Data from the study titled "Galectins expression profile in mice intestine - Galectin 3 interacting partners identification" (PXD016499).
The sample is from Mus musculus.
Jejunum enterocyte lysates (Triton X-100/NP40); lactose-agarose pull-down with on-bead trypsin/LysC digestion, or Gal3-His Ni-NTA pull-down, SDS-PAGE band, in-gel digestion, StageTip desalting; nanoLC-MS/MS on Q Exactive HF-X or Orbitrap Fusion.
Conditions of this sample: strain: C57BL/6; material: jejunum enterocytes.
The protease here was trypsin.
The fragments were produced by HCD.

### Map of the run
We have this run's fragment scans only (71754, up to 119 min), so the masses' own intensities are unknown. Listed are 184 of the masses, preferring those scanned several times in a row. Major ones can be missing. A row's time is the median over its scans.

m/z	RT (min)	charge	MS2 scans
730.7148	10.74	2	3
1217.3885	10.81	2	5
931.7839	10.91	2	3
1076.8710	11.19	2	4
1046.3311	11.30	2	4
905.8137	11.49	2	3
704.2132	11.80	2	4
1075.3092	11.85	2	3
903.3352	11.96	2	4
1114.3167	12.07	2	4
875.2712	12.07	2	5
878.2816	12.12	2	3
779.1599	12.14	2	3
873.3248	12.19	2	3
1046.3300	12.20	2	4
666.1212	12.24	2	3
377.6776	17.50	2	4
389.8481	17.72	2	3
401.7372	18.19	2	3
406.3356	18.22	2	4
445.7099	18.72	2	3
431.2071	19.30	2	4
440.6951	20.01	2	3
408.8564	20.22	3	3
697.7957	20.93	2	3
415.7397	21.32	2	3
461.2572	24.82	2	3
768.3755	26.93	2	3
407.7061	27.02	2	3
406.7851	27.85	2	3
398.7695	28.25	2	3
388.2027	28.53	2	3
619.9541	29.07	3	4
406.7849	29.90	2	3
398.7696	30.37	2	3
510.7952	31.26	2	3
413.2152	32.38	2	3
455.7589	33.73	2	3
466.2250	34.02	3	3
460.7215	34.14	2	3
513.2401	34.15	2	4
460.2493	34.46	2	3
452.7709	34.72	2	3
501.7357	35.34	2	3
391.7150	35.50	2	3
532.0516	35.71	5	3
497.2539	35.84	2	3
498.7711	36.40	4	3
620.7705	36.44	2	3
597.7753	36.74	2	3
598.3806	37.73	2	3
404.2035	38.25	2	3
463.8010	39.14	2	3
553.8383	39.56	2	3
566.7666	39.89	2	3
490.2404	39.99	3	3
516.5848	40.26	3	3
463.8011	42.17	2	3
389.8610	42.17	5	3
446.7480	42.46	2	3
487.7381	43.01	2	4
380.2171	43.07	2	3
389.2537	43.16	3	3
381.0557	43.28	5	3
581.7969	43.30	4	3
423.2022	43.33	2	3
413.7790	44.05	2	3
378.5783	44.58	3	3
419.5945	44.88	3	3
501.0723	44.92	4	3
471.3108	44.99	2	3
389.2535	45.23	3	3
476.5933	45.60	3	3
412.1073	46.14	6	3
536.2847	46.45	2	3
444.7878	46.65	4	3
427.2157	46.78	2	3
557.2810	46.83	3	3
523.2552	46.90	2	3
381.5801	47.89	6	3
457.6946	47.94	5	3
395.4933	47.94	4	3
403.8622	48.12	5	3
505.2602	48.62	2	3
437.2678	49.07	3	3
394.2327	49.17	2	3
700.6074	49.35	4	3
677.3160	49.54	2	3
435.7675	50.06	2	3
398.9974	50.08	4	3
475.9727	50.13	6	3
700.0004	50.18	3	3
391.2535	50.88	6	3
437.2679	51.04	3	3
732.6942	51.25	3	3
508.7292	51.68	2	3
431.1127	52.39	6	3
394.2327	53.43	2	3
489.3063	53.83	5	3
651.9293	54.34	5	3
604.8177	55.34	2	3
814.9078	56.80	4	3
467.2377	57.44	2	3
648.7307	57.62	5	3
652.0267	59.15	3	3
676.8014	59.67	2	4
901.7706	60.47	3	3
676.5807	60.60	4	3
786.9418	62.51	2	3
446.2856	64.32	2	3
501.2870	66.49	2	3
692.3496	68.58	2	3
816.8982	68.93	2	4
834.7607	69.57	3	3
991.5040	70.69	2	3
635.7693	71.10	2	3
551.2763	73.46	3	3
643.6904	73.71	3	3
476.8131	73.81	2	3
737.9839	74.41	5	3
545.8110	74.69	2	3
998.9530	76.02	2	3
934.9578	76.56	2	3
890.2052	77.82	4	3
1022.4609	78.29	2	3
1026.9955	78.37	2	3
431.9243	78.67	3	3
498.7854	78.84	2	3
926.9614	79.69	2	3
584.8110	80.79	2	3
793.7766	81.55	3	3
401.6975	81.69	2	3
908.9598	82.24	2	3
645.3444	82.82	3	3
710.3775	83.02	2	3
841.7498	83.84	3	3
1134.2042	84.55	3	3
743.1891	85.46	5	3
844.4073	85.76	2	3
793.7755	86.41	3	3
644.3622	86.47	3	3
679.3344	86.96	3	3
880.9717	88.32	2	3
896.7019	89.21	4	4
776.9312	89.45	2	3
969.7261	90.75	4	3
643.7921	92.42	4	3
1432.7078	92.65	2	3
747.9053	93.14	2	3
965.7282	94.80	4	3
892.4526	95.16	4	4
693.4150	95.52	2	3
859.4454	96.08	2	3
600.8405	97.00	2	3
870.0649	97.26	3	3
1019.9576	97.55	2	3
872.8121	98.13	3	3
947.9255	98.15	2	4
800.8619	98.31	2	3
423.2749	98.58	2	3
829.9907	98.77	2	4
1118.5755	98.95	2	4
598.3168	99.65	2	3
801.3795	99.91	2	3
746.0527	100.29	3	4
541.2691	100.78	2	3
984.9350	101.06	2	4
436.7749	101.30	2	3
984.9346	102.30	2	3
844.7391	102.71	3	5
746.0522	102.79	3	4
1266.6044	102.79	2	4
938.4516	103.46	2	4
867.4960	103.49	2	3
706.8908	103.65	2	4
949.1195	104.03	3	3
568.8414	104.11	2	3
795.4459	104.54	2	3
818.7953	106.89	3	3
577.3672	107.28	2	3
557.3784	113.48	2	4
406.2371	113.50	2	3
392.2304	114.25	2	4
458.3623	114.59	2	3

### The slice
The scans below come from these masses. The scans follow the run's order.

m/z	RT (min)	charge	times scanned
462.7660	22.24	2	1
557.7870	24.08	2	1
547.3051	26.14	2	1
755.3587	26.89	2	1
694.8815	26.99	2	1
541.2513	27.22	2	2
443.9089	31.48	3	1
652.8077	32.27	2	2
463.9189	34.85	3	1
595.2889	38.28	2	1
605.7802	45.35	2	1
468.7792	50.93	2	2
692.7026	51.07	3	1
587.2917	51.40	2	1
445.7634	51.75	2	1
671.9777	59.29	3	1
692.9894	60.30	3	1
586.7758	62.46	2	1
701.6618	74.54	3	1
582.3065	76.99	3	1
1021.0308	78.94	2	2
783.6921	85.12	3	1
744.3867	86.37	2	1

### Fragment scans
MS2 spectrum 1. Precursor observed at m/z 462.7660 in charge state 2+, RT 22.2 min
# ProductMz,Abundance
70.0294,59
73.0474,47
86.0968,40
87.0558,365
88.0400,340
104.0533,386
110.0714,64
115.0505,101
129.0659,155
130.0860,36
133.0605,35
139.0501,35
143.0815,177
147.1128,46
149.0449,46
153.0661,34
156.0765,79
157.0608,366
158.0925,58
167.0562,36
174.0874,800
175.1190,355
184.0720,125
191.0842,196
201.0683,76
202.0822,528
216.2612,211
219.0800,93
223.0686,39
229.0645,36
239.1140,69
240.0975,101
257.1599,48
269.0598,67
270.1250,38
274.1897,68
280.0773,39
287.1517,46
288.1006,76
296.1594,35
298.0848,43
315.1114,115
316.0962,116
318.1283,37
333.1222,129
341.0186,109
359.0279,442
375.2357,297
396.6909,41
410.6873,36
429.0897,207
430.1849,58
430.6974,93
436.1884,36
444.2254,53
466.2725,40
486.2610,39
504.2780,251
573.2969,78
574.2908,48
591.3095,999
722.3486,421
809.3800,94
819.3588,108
Putative peptide: no confident match

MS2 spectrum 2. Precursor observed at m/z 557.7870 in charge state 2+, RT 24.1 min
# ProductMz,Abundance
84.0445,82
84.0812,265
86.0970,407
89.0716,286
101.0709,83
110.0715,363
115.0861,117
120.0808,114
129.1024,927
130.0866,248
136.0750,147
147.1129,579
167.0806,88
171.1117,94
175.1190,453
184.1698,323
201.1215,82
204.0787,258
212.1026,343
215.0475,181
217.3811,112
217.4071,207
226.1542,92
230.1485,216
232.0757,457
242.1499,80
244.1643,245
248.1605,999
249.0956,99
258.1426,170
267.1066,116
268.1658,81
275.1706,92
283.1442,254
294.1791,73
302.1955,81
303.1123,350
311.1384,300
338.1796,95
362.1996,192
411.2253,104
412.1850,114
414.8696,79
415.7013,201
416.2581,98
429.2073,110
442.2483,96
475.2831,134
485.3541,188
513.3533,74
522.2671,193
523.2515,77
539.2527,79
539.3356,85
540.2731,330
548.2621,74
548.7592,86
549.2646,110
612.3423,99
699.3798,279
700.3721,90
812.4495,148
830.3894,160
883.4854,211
Putative peptide: AC[Carbamidomethyl]ALSHINTK
Confidence: very high, 99%
Annotated peaks:
mz,ion
147.11,y1 +K
248.16,y2 +T
362.20,y3 +N
475.28,y4 +I
612.34,y5 +H
699.38,y6 +S
812.45,y7 +L
883.49,y8 +A
442.25,y8++
522.27,y9++ +C[Carbamidomethyl]
232.08,b2 +AC[Carbamidomethyl]
303.11,b3 +A
129.10,y1-H2O
130.09,y1-NH3
230.15,y2-H2O
204.08,a2
549.26,precursor-NH3++
201.12,int. LS
338.18,int. LSH
84.08,imm K-NH3
86.10,imm L/I
110.07,imm H

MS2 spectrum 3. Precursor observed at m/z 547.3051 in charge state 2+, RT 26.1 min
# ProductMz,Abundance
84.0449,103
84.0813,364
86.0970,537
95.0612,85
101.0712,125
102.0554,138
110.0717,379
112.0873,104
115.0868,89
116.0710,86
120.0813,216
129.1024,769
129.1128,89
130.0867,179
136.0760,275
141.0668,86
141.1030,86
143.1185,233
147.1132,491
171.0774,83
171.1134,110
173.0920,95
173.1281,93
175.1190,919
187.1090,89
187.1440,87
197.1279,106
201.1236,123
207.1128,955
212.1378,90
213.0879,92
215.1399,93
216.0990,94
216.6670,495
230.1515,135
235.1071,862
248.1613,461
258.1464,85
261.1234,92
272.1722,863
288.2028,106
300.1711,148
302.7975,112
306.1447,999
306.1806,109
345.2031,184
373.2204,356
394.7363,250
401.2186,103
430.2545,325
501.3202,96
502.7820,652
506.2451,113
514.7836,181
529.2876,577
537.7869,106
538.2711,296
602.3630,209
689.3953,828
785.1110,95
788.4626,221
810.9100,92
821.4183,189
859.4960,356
Putative peptide: SFAVSTKPTR
Confidence: very high, 99%
Annotated peaks:
mz,ion
175.12,y1 +R
373.22,y3 +PT
501.32,y4 +K
602.36,y5 +T
689.40,y6 +S
345.20,y6++
788.46,y7 +V
394.74,y7++
859.50,y8 +A
430.25,y8++
235.11,b2 +SF
306.14,b3 +A
207.11,a2
143.12,int. AV-CO
171.11,int. AV
187.11,int. VS
212.14,int. TK-H2O
230.15,int. TK
258.15,int. AVS
84.08,imm K-NH3
112.09,imm R-NH3
120.08,imm F
129.11,imm R

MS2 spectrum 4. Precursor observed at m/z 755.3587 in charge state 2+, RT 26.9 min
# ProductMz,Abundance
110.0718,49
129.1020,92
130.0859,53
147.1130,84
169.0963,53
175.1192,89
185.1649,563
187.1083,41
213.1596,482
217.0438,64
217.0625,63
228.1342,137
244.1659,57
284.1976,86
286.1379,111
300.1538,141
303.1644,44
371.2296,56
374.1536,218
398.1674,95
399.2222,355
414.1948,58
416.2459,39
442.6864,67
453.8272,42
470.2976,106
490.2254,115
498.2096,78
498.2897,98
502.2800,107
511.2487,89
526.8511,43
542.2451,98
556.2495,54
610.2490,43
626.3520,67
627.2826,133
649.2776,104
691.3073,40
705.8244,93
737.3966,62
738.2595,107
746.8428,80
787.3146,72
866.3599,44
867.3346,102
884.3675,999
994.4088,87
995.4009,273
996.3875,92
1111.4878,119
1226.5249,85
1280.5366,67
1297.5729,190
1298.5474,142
Putative peptide: VLADVQPC[Carbamidomethyl]HNNDK
Confidence: very high, 99%
Annotated peaks:
mz,ion
147.11,y1 +K
490.23,y4 +NND
627.28,y5 +H
787.31,y6 +C[Carbamidomethyl]
884.37,y7 +P
442.69,y7++
1111.49,y9 +VQ
556.25,y9++
1226.52,y10 +D
1297.57,y11 +A
649.28,y11++
705.82,y12++ +L
213.16,b2 +VL
284.20,b3 +A
399.22,b4 +D
498.29,b5 +V
626.35,b6 +Q
129.10,y1-H2O
130.09,y1-NH3
610.25,y5-NH3
866.36,y7-H2O
867.33,y7-NH3
994.41,y8-H2O
995.40,y8-NH3
498.21,y8-NH3++
1280.54,y11-NH3
185.16,a2
371.23,a4
470.30,a5
746.84,precursor-NH3++
228.13,int. VQ
286.14,int. ADV
300.15,int. LAD
414.19,int. ADVQ
738.26,int. PC[Carbamidomethyl]HNND
110.07,imm H

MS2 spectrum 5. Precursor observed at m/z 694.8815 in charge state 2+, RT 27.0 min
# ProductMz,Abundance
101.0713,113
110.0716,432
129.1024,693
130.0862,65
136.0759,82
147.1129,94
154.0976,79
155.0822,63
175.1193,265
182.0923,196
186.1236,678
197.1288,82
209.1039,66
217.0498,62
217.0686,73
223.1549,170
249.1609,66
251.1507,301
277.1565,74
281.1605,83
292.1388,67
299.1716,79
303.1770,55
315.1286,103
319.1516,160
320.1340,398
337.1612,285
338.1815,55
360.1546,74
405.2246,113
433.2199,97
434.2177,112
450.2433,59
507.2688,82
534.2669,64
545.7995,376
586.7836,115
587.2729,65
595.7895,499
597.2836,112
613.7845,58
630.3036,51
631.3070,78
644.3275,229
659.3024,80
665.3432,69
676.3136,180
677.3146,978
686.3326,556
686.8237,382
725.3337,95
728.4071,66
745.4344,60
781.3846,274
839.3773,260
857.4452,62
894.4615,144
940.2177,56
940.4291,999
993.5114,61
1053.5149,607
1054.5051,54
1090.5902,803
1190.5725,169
Putative peptide: [Acetyl]-AGKPVLHHFNAR
Confidence: high, 95%
Annotated peaks:
mz,ion
175.12,y1 +R
507.27,y4 +FNA
644.33,y5 +H
781.38,y6 +H
894.46,y7 +L
1090.59,y9 +PV
545.80,y9++
299.17,b3 +[Acetyl]-AGK
745.43,b7
281.16,b3-H2O
728.41,b7-NH3
110.07,imm H

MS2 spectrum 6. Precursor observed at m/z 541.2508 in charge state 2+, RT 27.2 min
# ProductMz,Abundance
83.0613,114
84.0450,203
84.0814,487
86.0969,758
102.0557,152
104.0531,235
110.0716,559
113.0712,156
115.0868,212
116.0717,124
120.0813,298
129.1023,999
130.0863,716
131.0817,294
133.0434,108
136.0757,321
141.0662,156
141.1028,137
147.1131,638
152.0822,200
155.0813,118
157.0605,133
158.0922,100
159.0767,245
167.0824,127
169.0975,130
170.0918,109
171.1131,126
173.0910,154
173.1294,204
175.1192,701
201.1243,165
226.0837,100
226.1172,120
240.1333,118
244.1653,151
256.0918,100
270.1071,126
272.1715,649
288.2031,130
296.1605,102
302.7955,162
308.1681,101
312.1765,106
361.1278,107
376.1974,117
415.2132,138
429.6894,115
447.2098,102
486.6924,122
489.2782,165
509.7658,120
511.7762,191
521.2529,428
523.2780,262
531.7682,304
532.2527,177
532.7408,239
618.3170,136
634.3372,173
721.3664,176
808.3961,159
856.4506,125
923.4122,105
Putative peptide: ASDSSLVC[Carbamidomethyl]SR
Confidence: very high, 99%
Annotated peaks:
mz,ion
175.12,y1 +R
521.25,y4 +VC[Carbamidomethyl]S
634.34,y5 +L
721.37,y6 +S
808.40,y7 +S
923.41,y8 +D
159.08,b2 +AS
158.09,y1-NH3
141.07,b2-H2O
256.09,b3-H2O
131.08,a2
532.25,precursor-H2O++
532.74,precursor-NH3++
86.10,imm L/I
133.04,imm C(cam)

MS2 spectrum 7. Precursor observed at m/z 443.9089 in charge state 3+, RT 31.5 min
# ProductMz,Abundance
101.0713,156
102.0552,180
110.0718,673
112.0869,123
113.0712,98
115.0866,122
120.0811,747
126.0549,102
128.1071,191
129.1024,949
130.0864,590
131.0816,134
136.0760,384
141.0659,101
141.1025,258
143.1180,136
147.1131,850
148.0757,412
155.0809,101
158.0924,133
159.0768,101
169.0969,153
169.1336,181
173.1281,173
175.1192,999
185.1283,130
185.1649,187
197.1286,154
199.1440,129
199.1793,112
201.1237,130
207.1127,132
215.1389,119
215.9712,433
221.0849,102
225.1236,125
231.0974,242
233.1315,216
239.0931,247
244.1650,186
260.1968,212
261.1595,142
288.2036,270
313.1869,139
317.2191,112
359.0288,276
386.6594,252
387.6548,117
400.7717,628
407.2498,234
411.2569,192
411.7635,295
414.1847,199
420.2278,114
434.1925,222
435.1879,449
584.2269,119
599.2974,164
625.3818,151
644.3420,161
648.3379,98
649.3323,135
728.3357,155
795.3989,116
Putative peptide: RIHQFVEC[Carbamidomethyl]LK
Confidence: very high, 99%
Annotated peaks:
mz,ion
147.11,y1 +K
260.20,y2 +L
420.23,y3 +C[Carbamidomethyl]
648.34,y5 +VE
795.40,y6 +F
407.25,b3 +RIH
129.10,y1-H2O
130.09,y1-NH3
101.07,imm Q
102.06,imm E
110.07,imm H
112.09,imm R-NH3
120.08,imm F

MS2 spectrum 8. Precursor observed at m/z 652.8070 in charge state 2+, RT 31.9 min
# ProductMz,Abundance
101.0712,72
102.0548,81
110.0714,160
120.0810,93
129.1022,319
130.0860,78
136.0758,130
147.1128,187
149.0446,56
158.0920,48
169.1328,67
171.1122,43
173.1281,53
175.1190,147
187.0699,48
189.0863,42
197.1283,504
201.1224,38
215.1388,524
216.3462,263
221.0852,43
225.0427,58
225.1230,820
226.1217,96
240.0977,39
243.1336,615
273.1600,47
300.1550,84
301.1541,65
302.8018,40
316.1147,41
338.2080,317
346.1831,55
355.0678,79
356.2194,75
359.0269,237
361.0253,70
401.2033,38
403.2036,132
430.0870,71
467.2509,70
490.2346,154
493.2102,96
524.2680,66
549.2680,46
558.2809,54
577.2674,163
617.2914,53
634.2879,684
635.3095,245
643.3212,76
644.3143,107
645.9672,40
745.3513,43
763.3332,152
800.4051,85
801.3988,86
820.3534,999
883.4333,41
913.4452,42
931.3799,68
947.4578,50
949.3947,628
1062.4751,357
Putative peptide: no peptide assigned

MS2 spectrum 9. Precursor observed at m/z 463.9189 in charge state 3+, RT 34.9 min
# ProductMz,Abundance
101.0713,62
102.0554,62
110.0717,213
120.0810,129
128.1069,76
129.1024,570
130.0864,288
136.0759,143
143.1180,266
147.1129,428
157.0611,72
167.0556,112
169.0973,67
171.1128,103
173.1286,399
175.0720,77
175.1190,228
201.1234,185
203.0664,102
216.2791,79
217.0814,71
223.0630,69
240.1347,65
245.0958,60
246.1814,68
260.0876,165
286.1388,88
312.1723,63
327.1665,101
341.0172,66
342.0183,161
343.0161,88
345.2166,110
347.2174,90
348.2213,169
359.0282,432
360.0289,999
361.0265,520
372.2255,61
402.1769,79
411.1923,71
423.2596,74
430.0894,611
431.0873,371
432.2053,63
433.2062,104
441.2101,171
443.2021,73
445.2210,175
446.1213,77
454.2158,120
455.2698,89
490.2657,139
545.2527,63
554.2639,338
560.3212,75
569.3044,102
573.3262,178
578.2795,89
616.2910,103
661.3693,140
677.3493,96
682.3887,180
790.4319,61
Putative peptide: KSEEAAITHYLK
Confidence: very high, 99%
Annotated peaks:
mz,ion
147.11,y1 +K
423.26,y3 +YL
560.32,y4 +H
661.37,y5 +T
545.25,b5
616.29,b6 +A
129.10,y1-H2O
130.09,y1-NH3
327.17,b3-H2O
102.06,imm E
110.07,imm H
136.08,imm Y

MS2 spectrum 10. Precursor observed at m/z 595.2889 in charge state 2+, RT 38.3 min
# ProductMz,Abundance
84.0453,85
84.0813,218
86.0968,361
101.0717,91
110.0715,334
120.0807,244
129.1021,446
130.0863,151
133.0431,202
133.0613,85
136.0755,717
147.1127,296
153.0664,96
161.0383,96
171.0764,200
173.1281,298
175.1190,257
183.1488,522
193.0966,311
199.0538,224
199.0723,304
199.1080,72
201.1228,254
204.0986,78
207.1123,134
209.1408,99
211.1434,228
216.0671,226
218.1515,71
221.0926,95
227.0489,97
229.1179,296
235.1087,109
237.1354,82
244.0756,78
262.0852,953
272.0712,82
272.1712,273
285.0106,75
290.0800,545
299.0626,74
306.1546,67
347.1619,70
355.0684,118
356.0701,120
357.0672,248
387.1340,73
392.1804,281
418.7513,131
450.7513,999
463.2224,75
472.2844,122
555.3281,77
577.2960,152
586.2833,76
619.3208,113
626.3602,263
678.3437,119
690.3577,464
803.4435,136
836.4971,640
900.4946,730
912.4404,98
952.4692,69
Putative peptide: C[Carbamidomethyl]EPIAM[Oxidation]TVPR
Confidence: very high, 99%
Annotated peaks:
mz,ion
175.12,y1 +R
272.17,y2 +P
472.28,y4 +TV
619.32,y5 +M[Oxidation]
690.36,y6 +A
803.44,y7 +I
900.49,y8 +P
450.75,y8++
290.08,b2 +C[Carbamidomethyl]E
387.13,b3 +P
555.33,y5-CH4SO
626.36,y6-CH4SO
836.50,y8-CH4SO
418.75,y8-CH4SO++
272.07,b2-H2O
133.04,a1
262.09,a2
586.28,precursor-H2O++
84.05,imm E-H2O
86.10,imm L/I

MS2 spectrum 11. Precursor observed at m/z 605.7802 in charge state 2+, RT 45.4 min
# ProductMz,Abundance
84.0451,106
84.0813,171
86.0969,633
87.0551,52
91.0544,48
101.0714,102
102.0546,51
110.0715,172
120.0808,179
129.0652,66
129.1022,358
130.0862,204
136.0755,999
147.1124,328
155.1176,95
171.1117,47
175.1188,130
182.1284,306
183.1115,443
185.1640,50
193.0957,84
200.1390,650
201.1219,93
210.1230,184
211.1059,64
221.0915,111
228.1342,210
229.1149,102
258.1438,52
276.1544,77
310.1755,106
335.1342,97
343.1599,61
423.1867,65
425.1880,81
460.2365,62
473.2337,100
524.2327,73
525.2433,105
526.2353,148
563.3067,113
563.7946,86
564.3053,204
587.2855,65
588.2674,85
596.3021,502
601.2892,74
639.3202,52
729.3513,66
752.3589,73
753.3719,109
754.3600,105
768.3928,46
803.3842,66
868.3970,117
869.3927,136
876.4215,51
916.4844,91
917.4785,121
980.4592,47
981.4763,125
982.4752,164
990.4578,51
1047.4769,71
Putative peptide: YGNFQQYYK
Confidence: very high, 99%
Annotated peaks:
mz,ion
147.11,y1 +K
310.18,y2 +Y
473.23,y3 +Y
601.29,y4 +Q
729.35,y5 +Q
876.42,y6 +F
990.46,y7 +N
1047.48,y8 +G
221.09,b2 +YG
335.13,b3 +N
129.10,y1-H2O
130.09,y1-NH3
193.10,a2
84.05,imm Q-NH3
84.08,imm K-NH3
87.06,imm N
101.07,imm Q
120.08,imm F
136.08,imm Y

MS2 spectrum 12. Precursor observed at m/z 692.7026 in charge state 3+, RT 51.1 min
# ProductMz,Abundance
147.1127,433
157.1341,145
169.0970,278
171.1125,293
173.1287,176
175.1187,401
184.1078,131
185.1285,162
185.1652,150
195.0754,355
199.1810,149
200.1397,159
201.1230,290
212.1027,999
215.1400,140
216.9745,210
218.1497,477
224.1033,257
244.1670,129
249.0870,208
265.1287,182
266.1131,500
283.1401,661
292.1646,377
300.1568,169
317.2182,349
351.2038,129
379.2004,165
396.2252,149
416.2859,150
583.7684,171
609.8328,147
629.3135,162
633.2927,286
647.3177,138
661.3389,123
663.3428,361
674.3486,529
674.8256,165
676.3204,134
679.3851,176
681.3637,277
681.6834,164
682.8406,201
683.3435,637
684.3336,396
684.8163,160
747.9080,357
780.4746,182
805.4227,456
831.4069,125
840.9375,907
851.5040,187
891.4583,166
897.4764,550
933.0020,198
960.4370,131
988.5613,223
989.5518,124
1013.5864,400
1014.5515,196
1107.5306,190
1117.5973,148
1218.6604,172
Putative peptide: NPAIADIYTEHAHQVVVAK
Confidence: very high, 99%
Annotated peaks:
mz,ion
147.11,y1 +K
218.15,y2 +A
317.22,y3 +V
416.29,y4 +V
780.47,y7 +HQV
851.50,y8 +A
988.56,y9 +H
1117.60,y10 +E
1218.66,y11 +T
609.83,y11++
747.91,y13++ +IY
805.42,y14++ +D
840.94,y15++ +A
897.48,y16++ +I
933.00,y17++ +A
212.10,b2 +NP
283.14,b3 +A
396.23,b4 +I
200.14,y2-H2O
201.12,y2-NH3
682.84,y12-NH3++
195.08,b2-NH3
265.13,b3-H2O
266.11,b3-NH3
379.20,b4-NH3
184.11,a2
157.13,int. AI-CO
169.10,int. PA
171.11,int. VA
185.13,int. AI
300.16,int. IAD

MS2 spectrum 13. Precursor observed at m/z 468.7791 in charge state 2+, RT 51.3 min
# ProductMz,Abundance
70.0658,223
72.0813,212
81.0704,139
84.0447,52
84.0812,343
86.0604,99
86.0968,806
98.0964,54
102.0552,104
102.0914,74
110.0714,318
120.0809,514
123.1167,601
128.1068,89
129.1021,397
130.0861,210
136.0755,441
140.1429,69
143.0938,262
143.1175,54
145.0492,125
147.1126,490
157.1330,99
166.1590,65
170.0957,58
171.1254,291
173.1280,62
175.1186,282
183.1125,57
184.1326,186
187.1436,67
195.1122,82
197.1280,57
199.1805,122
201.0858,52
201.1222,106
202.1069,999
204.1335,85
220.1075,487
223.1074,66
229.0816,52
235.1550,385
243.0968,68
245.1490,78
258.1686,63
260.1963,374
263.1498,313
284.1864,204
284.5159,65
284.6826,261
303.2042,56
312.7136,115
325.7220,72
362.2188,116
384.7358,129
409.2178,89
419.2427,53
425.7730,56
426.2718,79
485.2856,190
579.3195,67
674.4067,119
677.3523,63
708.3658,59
Putative peptide: [Delta:H(2)C(2)]-VHVTVDLK
Confidence: moderate, 80%
Annotated peaks:
mz,ion
147.11,y1 +K
260.20,y2 +L
674.41,y6
263.15,b2 +[Delta:H(2)C(2)]-VH
362.22,b3 +V
129.10,y1-H2O
130.09,y1-NH3
98.10,a1
235.16,a2
72.08,imm V
84.08,imm K-NH3
86.10,imm L/I
110.07,imm H

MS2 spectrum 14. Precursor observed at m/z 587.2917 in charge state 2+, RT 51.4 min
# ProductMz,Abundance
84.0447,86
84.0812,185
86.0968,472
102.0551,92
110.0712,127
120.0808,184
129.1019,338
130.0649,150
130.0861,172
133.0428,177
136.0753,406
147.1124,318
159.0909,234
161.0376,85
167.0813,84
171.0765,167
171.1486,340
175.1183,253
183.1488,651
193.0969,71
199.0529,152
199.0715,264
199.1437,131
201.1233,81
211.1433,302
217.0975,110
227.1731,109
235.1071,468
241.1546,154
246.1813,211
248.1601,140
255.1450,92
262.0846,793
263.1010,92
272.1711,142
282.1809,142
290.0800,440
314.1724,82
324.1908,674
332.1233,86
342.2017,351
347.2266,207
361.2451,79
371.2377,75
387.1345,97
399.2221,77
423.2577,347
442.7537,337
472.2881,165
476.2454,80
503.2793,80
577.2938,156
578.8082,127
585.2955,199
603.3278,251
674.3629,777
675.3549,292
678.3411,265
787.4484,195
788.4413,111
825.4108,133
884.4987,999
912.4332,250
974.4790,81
Compared with scan 10, the neutral mass is about 15.99 Da lighter. Recurring here: scan 10's b2, b3, y1, y2 and y4. Shifted by that mass, divided by the ion's charge: scan 10's y5 to 603.33, y6 to 674.36, y7 to 787.45, y8 to 884.50, y8++ to 442.75.
Putative peptide: C[Carbamidomethyl]EPIAMTVPR
Confidence: very high, 99%
Annotated peaks:
mz,ion
175.12,y1 +R
272.17,y2 +P
371.24,y3 +V
472.29,y4 +T
603.33,y5 +M
674.36,y6 +A
787.45,y7 +I
884.50,y8 +P
442.75,y8++
290.08,b2 +C[Carbamidomethyl]E
387.13,b3 +P
255.15,y2-NH3
133.04,a1
262.08,a2
282.18,int. PIA
84.04,imm E-H2O
86.10,imm L/I
102.06,imm E

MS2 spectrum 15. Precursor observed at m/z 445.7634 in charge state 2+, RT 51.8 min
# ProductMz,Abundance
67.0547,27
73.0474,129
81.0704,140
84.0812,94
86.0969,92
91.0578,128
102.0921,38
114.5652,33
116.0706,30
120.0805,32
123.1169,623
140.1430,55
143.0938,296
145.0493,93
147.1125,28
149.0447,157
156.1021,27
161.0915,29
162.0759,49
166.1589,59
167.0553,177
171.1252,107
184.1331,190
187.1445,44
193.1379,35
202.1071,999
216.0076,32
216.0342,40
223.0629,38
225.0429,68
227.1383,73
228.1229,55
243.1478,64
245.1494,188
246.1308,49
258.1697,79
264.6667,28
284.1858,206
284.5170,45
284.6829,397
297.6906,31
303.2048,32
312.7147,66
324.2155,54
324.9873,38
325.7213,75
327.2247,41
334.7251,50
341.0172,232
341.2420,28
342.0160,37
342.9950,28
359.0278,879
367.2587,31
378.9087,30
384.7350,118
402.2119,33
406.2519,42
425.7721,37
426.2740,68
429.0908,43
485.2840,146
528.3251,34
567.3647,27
Putative peptide: STLELSLK
Confidence: low, 60%
Annotated peaks:
mz,ion
147.11,y1 +K
161.09,a2
84.08,imm K-NH3
86.10,imm L/I

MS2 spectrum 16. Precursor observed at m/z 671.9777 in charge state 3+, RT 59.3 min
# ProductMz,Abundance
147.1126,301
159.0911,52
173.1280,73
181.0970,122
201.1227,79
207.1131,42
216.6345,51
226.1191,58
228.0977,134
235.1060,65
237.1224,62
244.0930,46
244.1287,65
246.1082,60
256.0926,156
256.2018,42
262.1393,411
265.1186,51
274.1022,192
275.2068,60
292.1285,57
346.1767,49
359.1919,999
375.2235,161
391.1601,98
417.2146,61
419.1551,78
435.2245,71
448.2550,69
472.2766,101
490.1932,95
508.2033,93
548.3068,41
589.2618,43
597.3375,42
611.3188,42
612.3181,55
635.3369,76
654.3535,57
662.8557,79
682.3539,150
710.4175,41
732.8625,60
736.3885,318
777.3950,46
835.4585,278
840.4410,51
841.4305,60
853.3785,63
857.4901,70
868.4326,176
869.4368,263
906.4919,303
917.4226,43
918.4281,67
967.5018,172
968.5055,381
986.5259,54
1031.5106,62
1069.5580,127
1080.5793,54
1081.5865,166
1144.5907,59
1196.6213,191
Putative peptide: YQEEFEH[Oxidation]FQQELDKK
Confidence: very low, 35%
Annotated peaks:
mz,ion
147.11,y1 +K
275.21,y2 +K
732.86,y11++
292.13,b2 +YQ
490.19,b7++
917.42,y14-NH3++

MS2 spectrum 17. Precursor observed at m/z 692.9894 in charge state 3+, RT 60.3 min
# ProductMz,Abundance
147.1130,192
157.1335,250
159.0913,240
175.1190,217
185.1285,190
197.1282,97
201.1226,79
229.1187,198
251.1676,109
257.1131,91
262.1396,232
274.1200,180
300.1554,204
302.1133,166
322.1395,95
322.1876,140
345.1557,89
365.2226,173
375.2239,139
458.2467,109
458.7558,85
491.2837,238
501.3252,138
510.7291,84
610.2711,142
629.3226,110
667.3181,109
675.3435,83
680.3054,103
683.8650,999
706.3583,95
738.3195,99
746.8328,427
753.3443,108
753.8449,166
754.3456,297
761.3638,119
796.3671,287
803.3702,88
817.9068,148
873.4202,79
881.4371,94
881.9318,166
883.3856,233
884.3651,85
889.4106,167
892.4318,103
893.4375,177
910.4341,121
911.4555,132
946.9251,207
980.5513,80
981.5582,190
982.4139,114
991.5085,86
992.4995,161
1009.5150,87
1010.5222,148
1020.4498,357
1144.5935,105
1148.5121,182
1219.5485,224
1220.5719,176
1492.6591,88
Putative peptide: LADWVC[Carbamidomethyl]LAQHESNYNTR
Confidence: very high, 99%
Annotated peaks:
mz,ion
175.12,y1 +R
667.32,y5
754.35,y6 +S
883.39,y7 +E
1020.45,y8 +H
510.73,y8++
1148.51,y9 +Q
1219.55,y10 +A
610.27,y10++
1492.66,y12 +C[Carbamidomethyl]L
746.83,y12++
796.37,y13++ +V
889.41,y14++ +W
946.93,y15++ +D
185.13,b2 +LA
300.16,b3 +D
738.32,y12-NH3++
911.46,b8-H2O
753.84,b13-H2O++
157.13,a2
274.12,int. C[Carbamidomethyl]L
302.11,int. DW
159.09,imm W

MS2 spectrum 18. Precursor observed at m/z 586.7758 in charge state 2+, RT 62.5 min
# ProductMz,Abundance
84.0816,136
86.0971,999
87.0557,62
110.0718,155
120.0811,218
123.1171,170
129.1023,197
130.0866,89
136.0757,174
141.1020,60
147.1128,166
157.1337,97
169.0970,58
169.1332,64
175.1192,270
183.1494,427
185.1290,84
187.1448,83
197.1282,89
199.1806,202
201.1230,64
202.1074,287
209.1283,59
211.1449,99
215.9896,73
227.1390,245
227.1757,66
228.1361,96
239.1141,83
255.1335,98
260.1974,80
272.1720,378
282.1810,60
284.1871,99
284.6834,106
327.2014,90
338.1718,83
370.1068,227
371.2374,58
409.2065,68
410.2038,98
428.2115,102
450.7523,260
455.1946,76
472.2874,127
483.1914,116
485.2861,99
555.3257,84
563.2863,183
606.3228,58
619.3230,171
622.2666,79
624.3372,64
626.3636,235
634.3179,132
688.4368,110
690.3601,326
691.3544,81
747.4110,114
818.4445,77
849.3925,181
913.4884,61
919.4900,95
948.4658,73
Compared with scan 10, this peptide measures about 17.03 Da lighter. Recurring here: scan 10's y1, y2, y4, y5, y6 and y8++. Shifted by that mass: that scan's b3 to 370.11.
Putative peptide: C[Pyro-carbamidomethyl]EPIAM[Oxidation]TVPR
Confidence: moderate, 75%
Annotated peaks:
mz,ion
175.12,y1 +R
272.17,y2 +P
371.24,y3 +V
472.29,y4 +T
619.32,y5 +M[Oxidation]
690.36,y6 +A
450.75,y8++ +PI
370.11,b3 +C[Pyro-carbamidomethyl]EP
483.19,b4 +I
555.33,y5-CH4SO
626.36,y6-CH4SO
455.19,a4
282.18,int. PIA
86.10,imm L/I

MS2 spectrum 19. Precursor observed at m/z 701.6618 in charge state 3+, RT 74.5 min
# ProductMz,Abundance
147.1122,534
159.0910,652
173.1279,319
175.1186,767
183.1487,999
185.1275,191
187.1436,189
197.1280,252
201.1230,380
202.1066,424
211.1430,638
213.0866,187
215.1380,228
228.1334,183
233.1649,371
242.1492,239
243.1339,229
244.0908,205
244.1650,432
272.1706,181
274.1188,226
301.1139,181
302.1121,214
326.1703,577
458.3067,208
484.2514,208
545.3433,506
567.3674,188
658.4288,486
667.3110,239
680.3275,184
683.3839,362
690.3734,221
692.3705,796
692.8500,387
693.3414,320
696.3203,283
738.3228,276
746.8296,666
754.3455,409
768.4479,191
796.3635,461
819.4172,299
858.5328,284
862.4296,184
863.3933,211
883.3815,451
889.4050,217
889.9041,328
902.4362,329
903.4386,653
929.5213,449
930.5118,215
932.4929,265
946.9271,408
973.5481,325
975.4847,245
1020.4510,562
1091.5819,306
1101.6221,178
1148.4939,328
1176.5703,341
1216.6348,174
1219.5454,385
Against scan 17, the neutral mass is about 26.02 Da heavier. Shared peaks include scan 17's y7, y8, y9, y10, y12++, y13++, y14++ and y15++. Shifted by that mass: scan 17's b2 to 211.14, b3 to 326.17.
Putative peptide: [Delta:H(2)C(2)]-LADWVC[Carbamidomethyl]LAQHESNYNTR
Confidence: moderate, 75%
Annotated peaks:
mz,ion
175.12,y1 +R
667.31,y5
754.35,y6 +S
883.38,y7 +E
1020.45,y8 +H
1148.49,y9 +Q
1219.55,y10 +A
746.83,y12++ +C[Carbamidomethyl]L
796.36,y13++ +V
889.41,y14++ +W
946.93,y15++ +D
211.14,b2 +[Delta:H(2)C(2)]-LA
326.17,b3 +D
738.32,y12-NH3++
183.15,a2
159.09,imm W
889.90,y14++ iso1

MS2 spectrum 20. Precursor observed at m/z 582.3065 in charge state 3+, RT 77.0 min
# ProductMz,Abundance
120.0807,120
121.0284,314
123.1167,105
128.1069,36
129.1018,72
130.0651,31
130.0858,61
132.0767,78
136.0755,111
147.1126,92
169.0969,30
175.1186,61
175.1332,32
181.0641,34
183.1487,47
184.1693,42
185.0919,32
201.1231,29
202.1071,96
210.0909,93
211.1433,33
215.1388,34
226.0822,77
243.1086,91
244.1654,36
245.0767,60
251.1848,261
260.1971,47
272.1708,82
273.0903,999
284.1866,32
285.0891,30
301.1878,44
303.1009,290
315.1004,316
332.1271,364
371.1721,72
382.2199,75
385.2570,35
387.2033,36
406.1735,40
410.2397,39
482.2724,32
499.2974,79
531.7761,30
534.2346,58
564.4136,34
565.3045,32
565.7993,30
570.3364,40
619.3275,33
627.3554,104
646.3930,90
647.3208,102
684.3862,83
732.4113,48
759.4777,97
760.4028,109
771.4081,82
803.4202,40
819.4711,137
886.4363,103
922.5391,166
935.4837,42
Putative peptide: LPC[Carbamidomethyl]IYLVDSGGANLPR
Confidence: very high, 99%
Annotated peaks:
mz,ion
175.12,y1 +R
272.17,y2 +P
385.26,y3 +L
499.30,y4 +N
570.34,y5 +A
627.36,y6 +G
771.41,y8 +SG
886.44,y9 +D
211.14,b2 +LP
371.17,b3 +C[Carbamidomethyl]
647.32,b5 +IY
760.40,b6 +L
482.27,y4-NH3
183.15,a2
619.33,a5
732.41,a6
136.08,imm Y
Likely co-fragmented peptide: NQYLSWLIK/2 at m/z 582.82, with y1 147.11, b2 243.11, y2 260.20, b3 406.17, y5 646.39, y6 759.48, y7 922.54

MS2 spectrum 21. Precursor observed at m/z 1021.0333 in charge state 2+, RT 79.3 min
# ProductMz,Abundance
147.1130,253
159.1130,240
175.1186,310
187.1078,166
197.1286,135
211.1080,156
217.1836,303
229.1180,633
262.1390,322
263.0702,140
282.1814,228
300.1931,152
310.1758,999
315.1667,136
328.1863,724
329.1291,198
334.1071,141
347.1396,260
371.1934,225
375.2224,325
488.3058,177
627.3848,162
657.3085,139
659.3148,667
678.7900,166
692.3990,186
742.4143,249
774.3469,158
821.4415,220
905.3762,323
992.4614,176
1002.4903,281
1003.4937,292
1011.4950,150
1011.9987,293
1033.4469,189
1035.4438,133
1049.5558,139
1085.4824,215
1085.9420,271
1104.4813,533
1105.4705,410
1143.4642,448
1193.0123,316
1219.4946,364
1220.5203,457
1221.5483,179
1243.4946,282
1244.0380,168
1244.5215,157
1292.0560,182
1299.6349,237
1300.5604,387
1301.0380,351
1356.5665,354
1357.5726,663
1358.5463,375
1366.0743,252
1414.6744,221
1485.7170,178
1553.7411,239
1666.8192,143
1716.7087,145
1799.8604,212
Putative peptide: KLGGSLADSYLDEGFLLDK
Confidence: very high, 99%
Annotated peaks:
mz,ion
147.11,y1 +K
262.14,y2 +D
375.22,y3 +L
488.31,y4 +L
692.40,y6 +GF
821.44,y7 +E
1049.56,y9 +LD
1299.63,y11 +SY
1414.67,y12 +D
1485.72,y13 +A
1799.86,y17
627.38,b7
742.41,b8 +D
1553.74,b15
1666.82,b16 +L
282.18,b3-NH3

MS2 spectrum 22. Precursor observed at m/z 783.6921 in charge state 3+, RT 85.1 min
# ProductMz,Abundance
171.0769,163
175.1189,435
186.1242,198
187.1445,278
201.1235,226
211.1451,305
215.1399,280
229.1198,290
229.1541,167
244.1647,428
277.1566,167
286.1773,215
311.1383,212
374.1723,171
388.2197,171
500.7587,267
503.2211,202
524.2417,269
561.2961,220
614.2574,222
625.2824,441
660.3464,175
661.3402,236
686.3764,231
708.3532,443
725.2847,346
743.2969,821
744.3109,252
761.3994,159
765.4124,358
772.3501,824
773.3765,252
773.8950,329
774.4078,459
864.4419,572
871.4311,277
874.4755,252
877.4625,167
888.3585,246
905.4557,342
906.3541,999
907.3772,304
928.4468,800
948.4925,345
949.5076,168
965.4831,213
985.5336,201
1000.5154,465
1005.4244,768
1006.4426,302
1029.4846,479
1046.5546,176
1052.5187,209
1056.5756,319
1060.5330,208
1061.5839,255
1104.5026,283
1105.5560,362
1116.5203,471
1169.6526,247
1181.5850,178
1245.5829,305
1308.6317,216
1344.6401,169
Putative peptide: [Acetyl]-WGEAGAEYVVESTGVFTTM[Oxidation]EK
Confidence: moderate, 65%
Annotated peaks:
mz,ion
524.24,y4
625.28,y5 +T
772.35,y6 +F
871.43,y7 +V
928.45,y8 +G
1029.48,y9 +T
1116.52,y10 +S
1245.58,y11 +E
1344.64,y12 +V
614.26,b6
743.30,b7 +E
906.35,b8 +Y
1005.42,b9 +V
1104.50,b10 +V
708.35,y6-CH4SO
864.44,y8-CH4SO
1052.52,y10-CH4SO
725.28,b7-H2O
888.36,b8-H2O

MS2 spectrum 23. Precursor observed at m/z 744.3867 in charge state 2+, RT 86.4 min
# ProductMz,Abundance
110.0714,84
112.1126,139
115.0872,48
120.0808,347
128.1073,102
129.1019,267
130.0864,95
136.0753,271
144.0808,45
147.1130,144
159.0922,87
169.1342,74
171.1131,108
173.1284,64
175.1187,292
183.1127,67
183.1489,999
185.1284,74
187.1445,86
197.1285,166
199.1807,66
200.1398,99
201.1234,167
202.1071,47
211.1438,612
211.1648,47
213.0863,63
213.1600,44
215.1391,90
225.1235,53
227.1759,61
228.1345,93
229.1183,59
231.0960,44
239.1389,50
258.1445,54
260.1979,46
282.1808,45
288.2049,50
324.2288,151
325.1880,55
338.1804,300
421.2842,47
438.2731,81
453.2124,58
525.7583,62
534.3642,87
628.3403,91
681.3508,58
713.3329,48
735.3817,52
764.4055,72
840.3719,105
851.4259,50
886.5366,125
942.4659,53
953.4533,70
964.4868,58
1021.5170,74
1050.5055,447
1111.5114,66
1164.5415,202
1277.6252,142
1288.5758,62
Putative peptide: [Delta:H(2)C(2)]-AILNPLC[Carbamidomethyl]QVDYR
Confidence: moderate, 80%
Annotated peaks:
mz,ion
175.12,y1 +R
338.18,y2 +Y
453.21,y3 +D
840.37,y6 +C[Carbamidomethyl]QV
953.45,y7 +L
1050.51,y8 +P
525.76,y8++
1164.54,y9 +N
1277.63,y10 +L
211.14,b2 +[Delta:H(2)C(2)]-AI
324.23,b3 +L
438.27,b4 +N
183.15,a2
735.38,precursor-H2O++
199.18,int. IL-CO
200.14,int. LN-CO
227.18,int. IL
228.13,int. LN
325.19,int. LNP
713.33,int. PLC[Carbamidomethyl]QVD
136.08,imm Y

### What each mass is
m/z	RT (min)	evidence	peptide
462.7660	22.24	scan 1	not assigned
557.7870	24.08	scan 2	AC[Carbamidomethyl]ALSHINTK
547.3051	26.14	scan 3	SFAVSTKPTR
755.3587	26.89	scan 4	VLADVQPC[Carbamidomethyl]HNNDK
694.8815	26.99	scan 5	[Acetyl]-AGKPVLHHFNAR
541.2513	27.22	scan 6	ASDSSLVC[Carbamidomethyl]SR
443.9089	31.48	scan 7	RIHQFVEC[Carbamidomethyl]LK
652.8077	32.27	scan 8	not assigned
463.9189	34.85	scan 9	KSEEAAITHYLK
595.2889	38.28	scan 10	C[Carbamidomethyl]EPIAM[Oxidation]TVPR
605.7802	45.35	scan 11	YGNFQQYYK
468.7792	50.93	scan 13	[Delta:H(2)C(2)]-VHVTVDLK (uncertain)
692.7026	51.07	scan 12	NPAIADIYTEHAHQVVVAK
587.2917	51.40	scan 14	C[Carbamidomethyl]EPIAMTVPR
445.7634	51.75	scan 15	STLELSLK (uncertain)
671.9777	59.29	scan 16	YQEEFEH[Oxidation]FQQELDKK (only a guess)
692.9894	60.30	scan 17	LADWVC[Carbamidomethyl]LAQHESNYNTR
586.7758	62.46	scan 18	C[Pyro-carbamidomethyl]EPIAM[Oxidation]TVPR (uncertain)
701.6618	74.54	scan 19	[Delta:H(2)C(2)]-LADWVC[Carbamidomethyl]LAQHESNYNTR (uncertain)
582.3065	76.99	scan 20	LPC[Carbamidomethyl]IYLVDSGGANLPR
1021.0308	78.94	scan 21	KLGGSLADSYLDEGFLLDK
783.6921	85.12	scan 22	[Acetyl]-WGEAGAEYVVESTGVFTTM[Oxidation]EK (uncertain)
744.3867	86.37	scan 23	[Delta:H(2)C(2)]-AILNPLC[Carbamidomethyl]QVDYR (uncertain)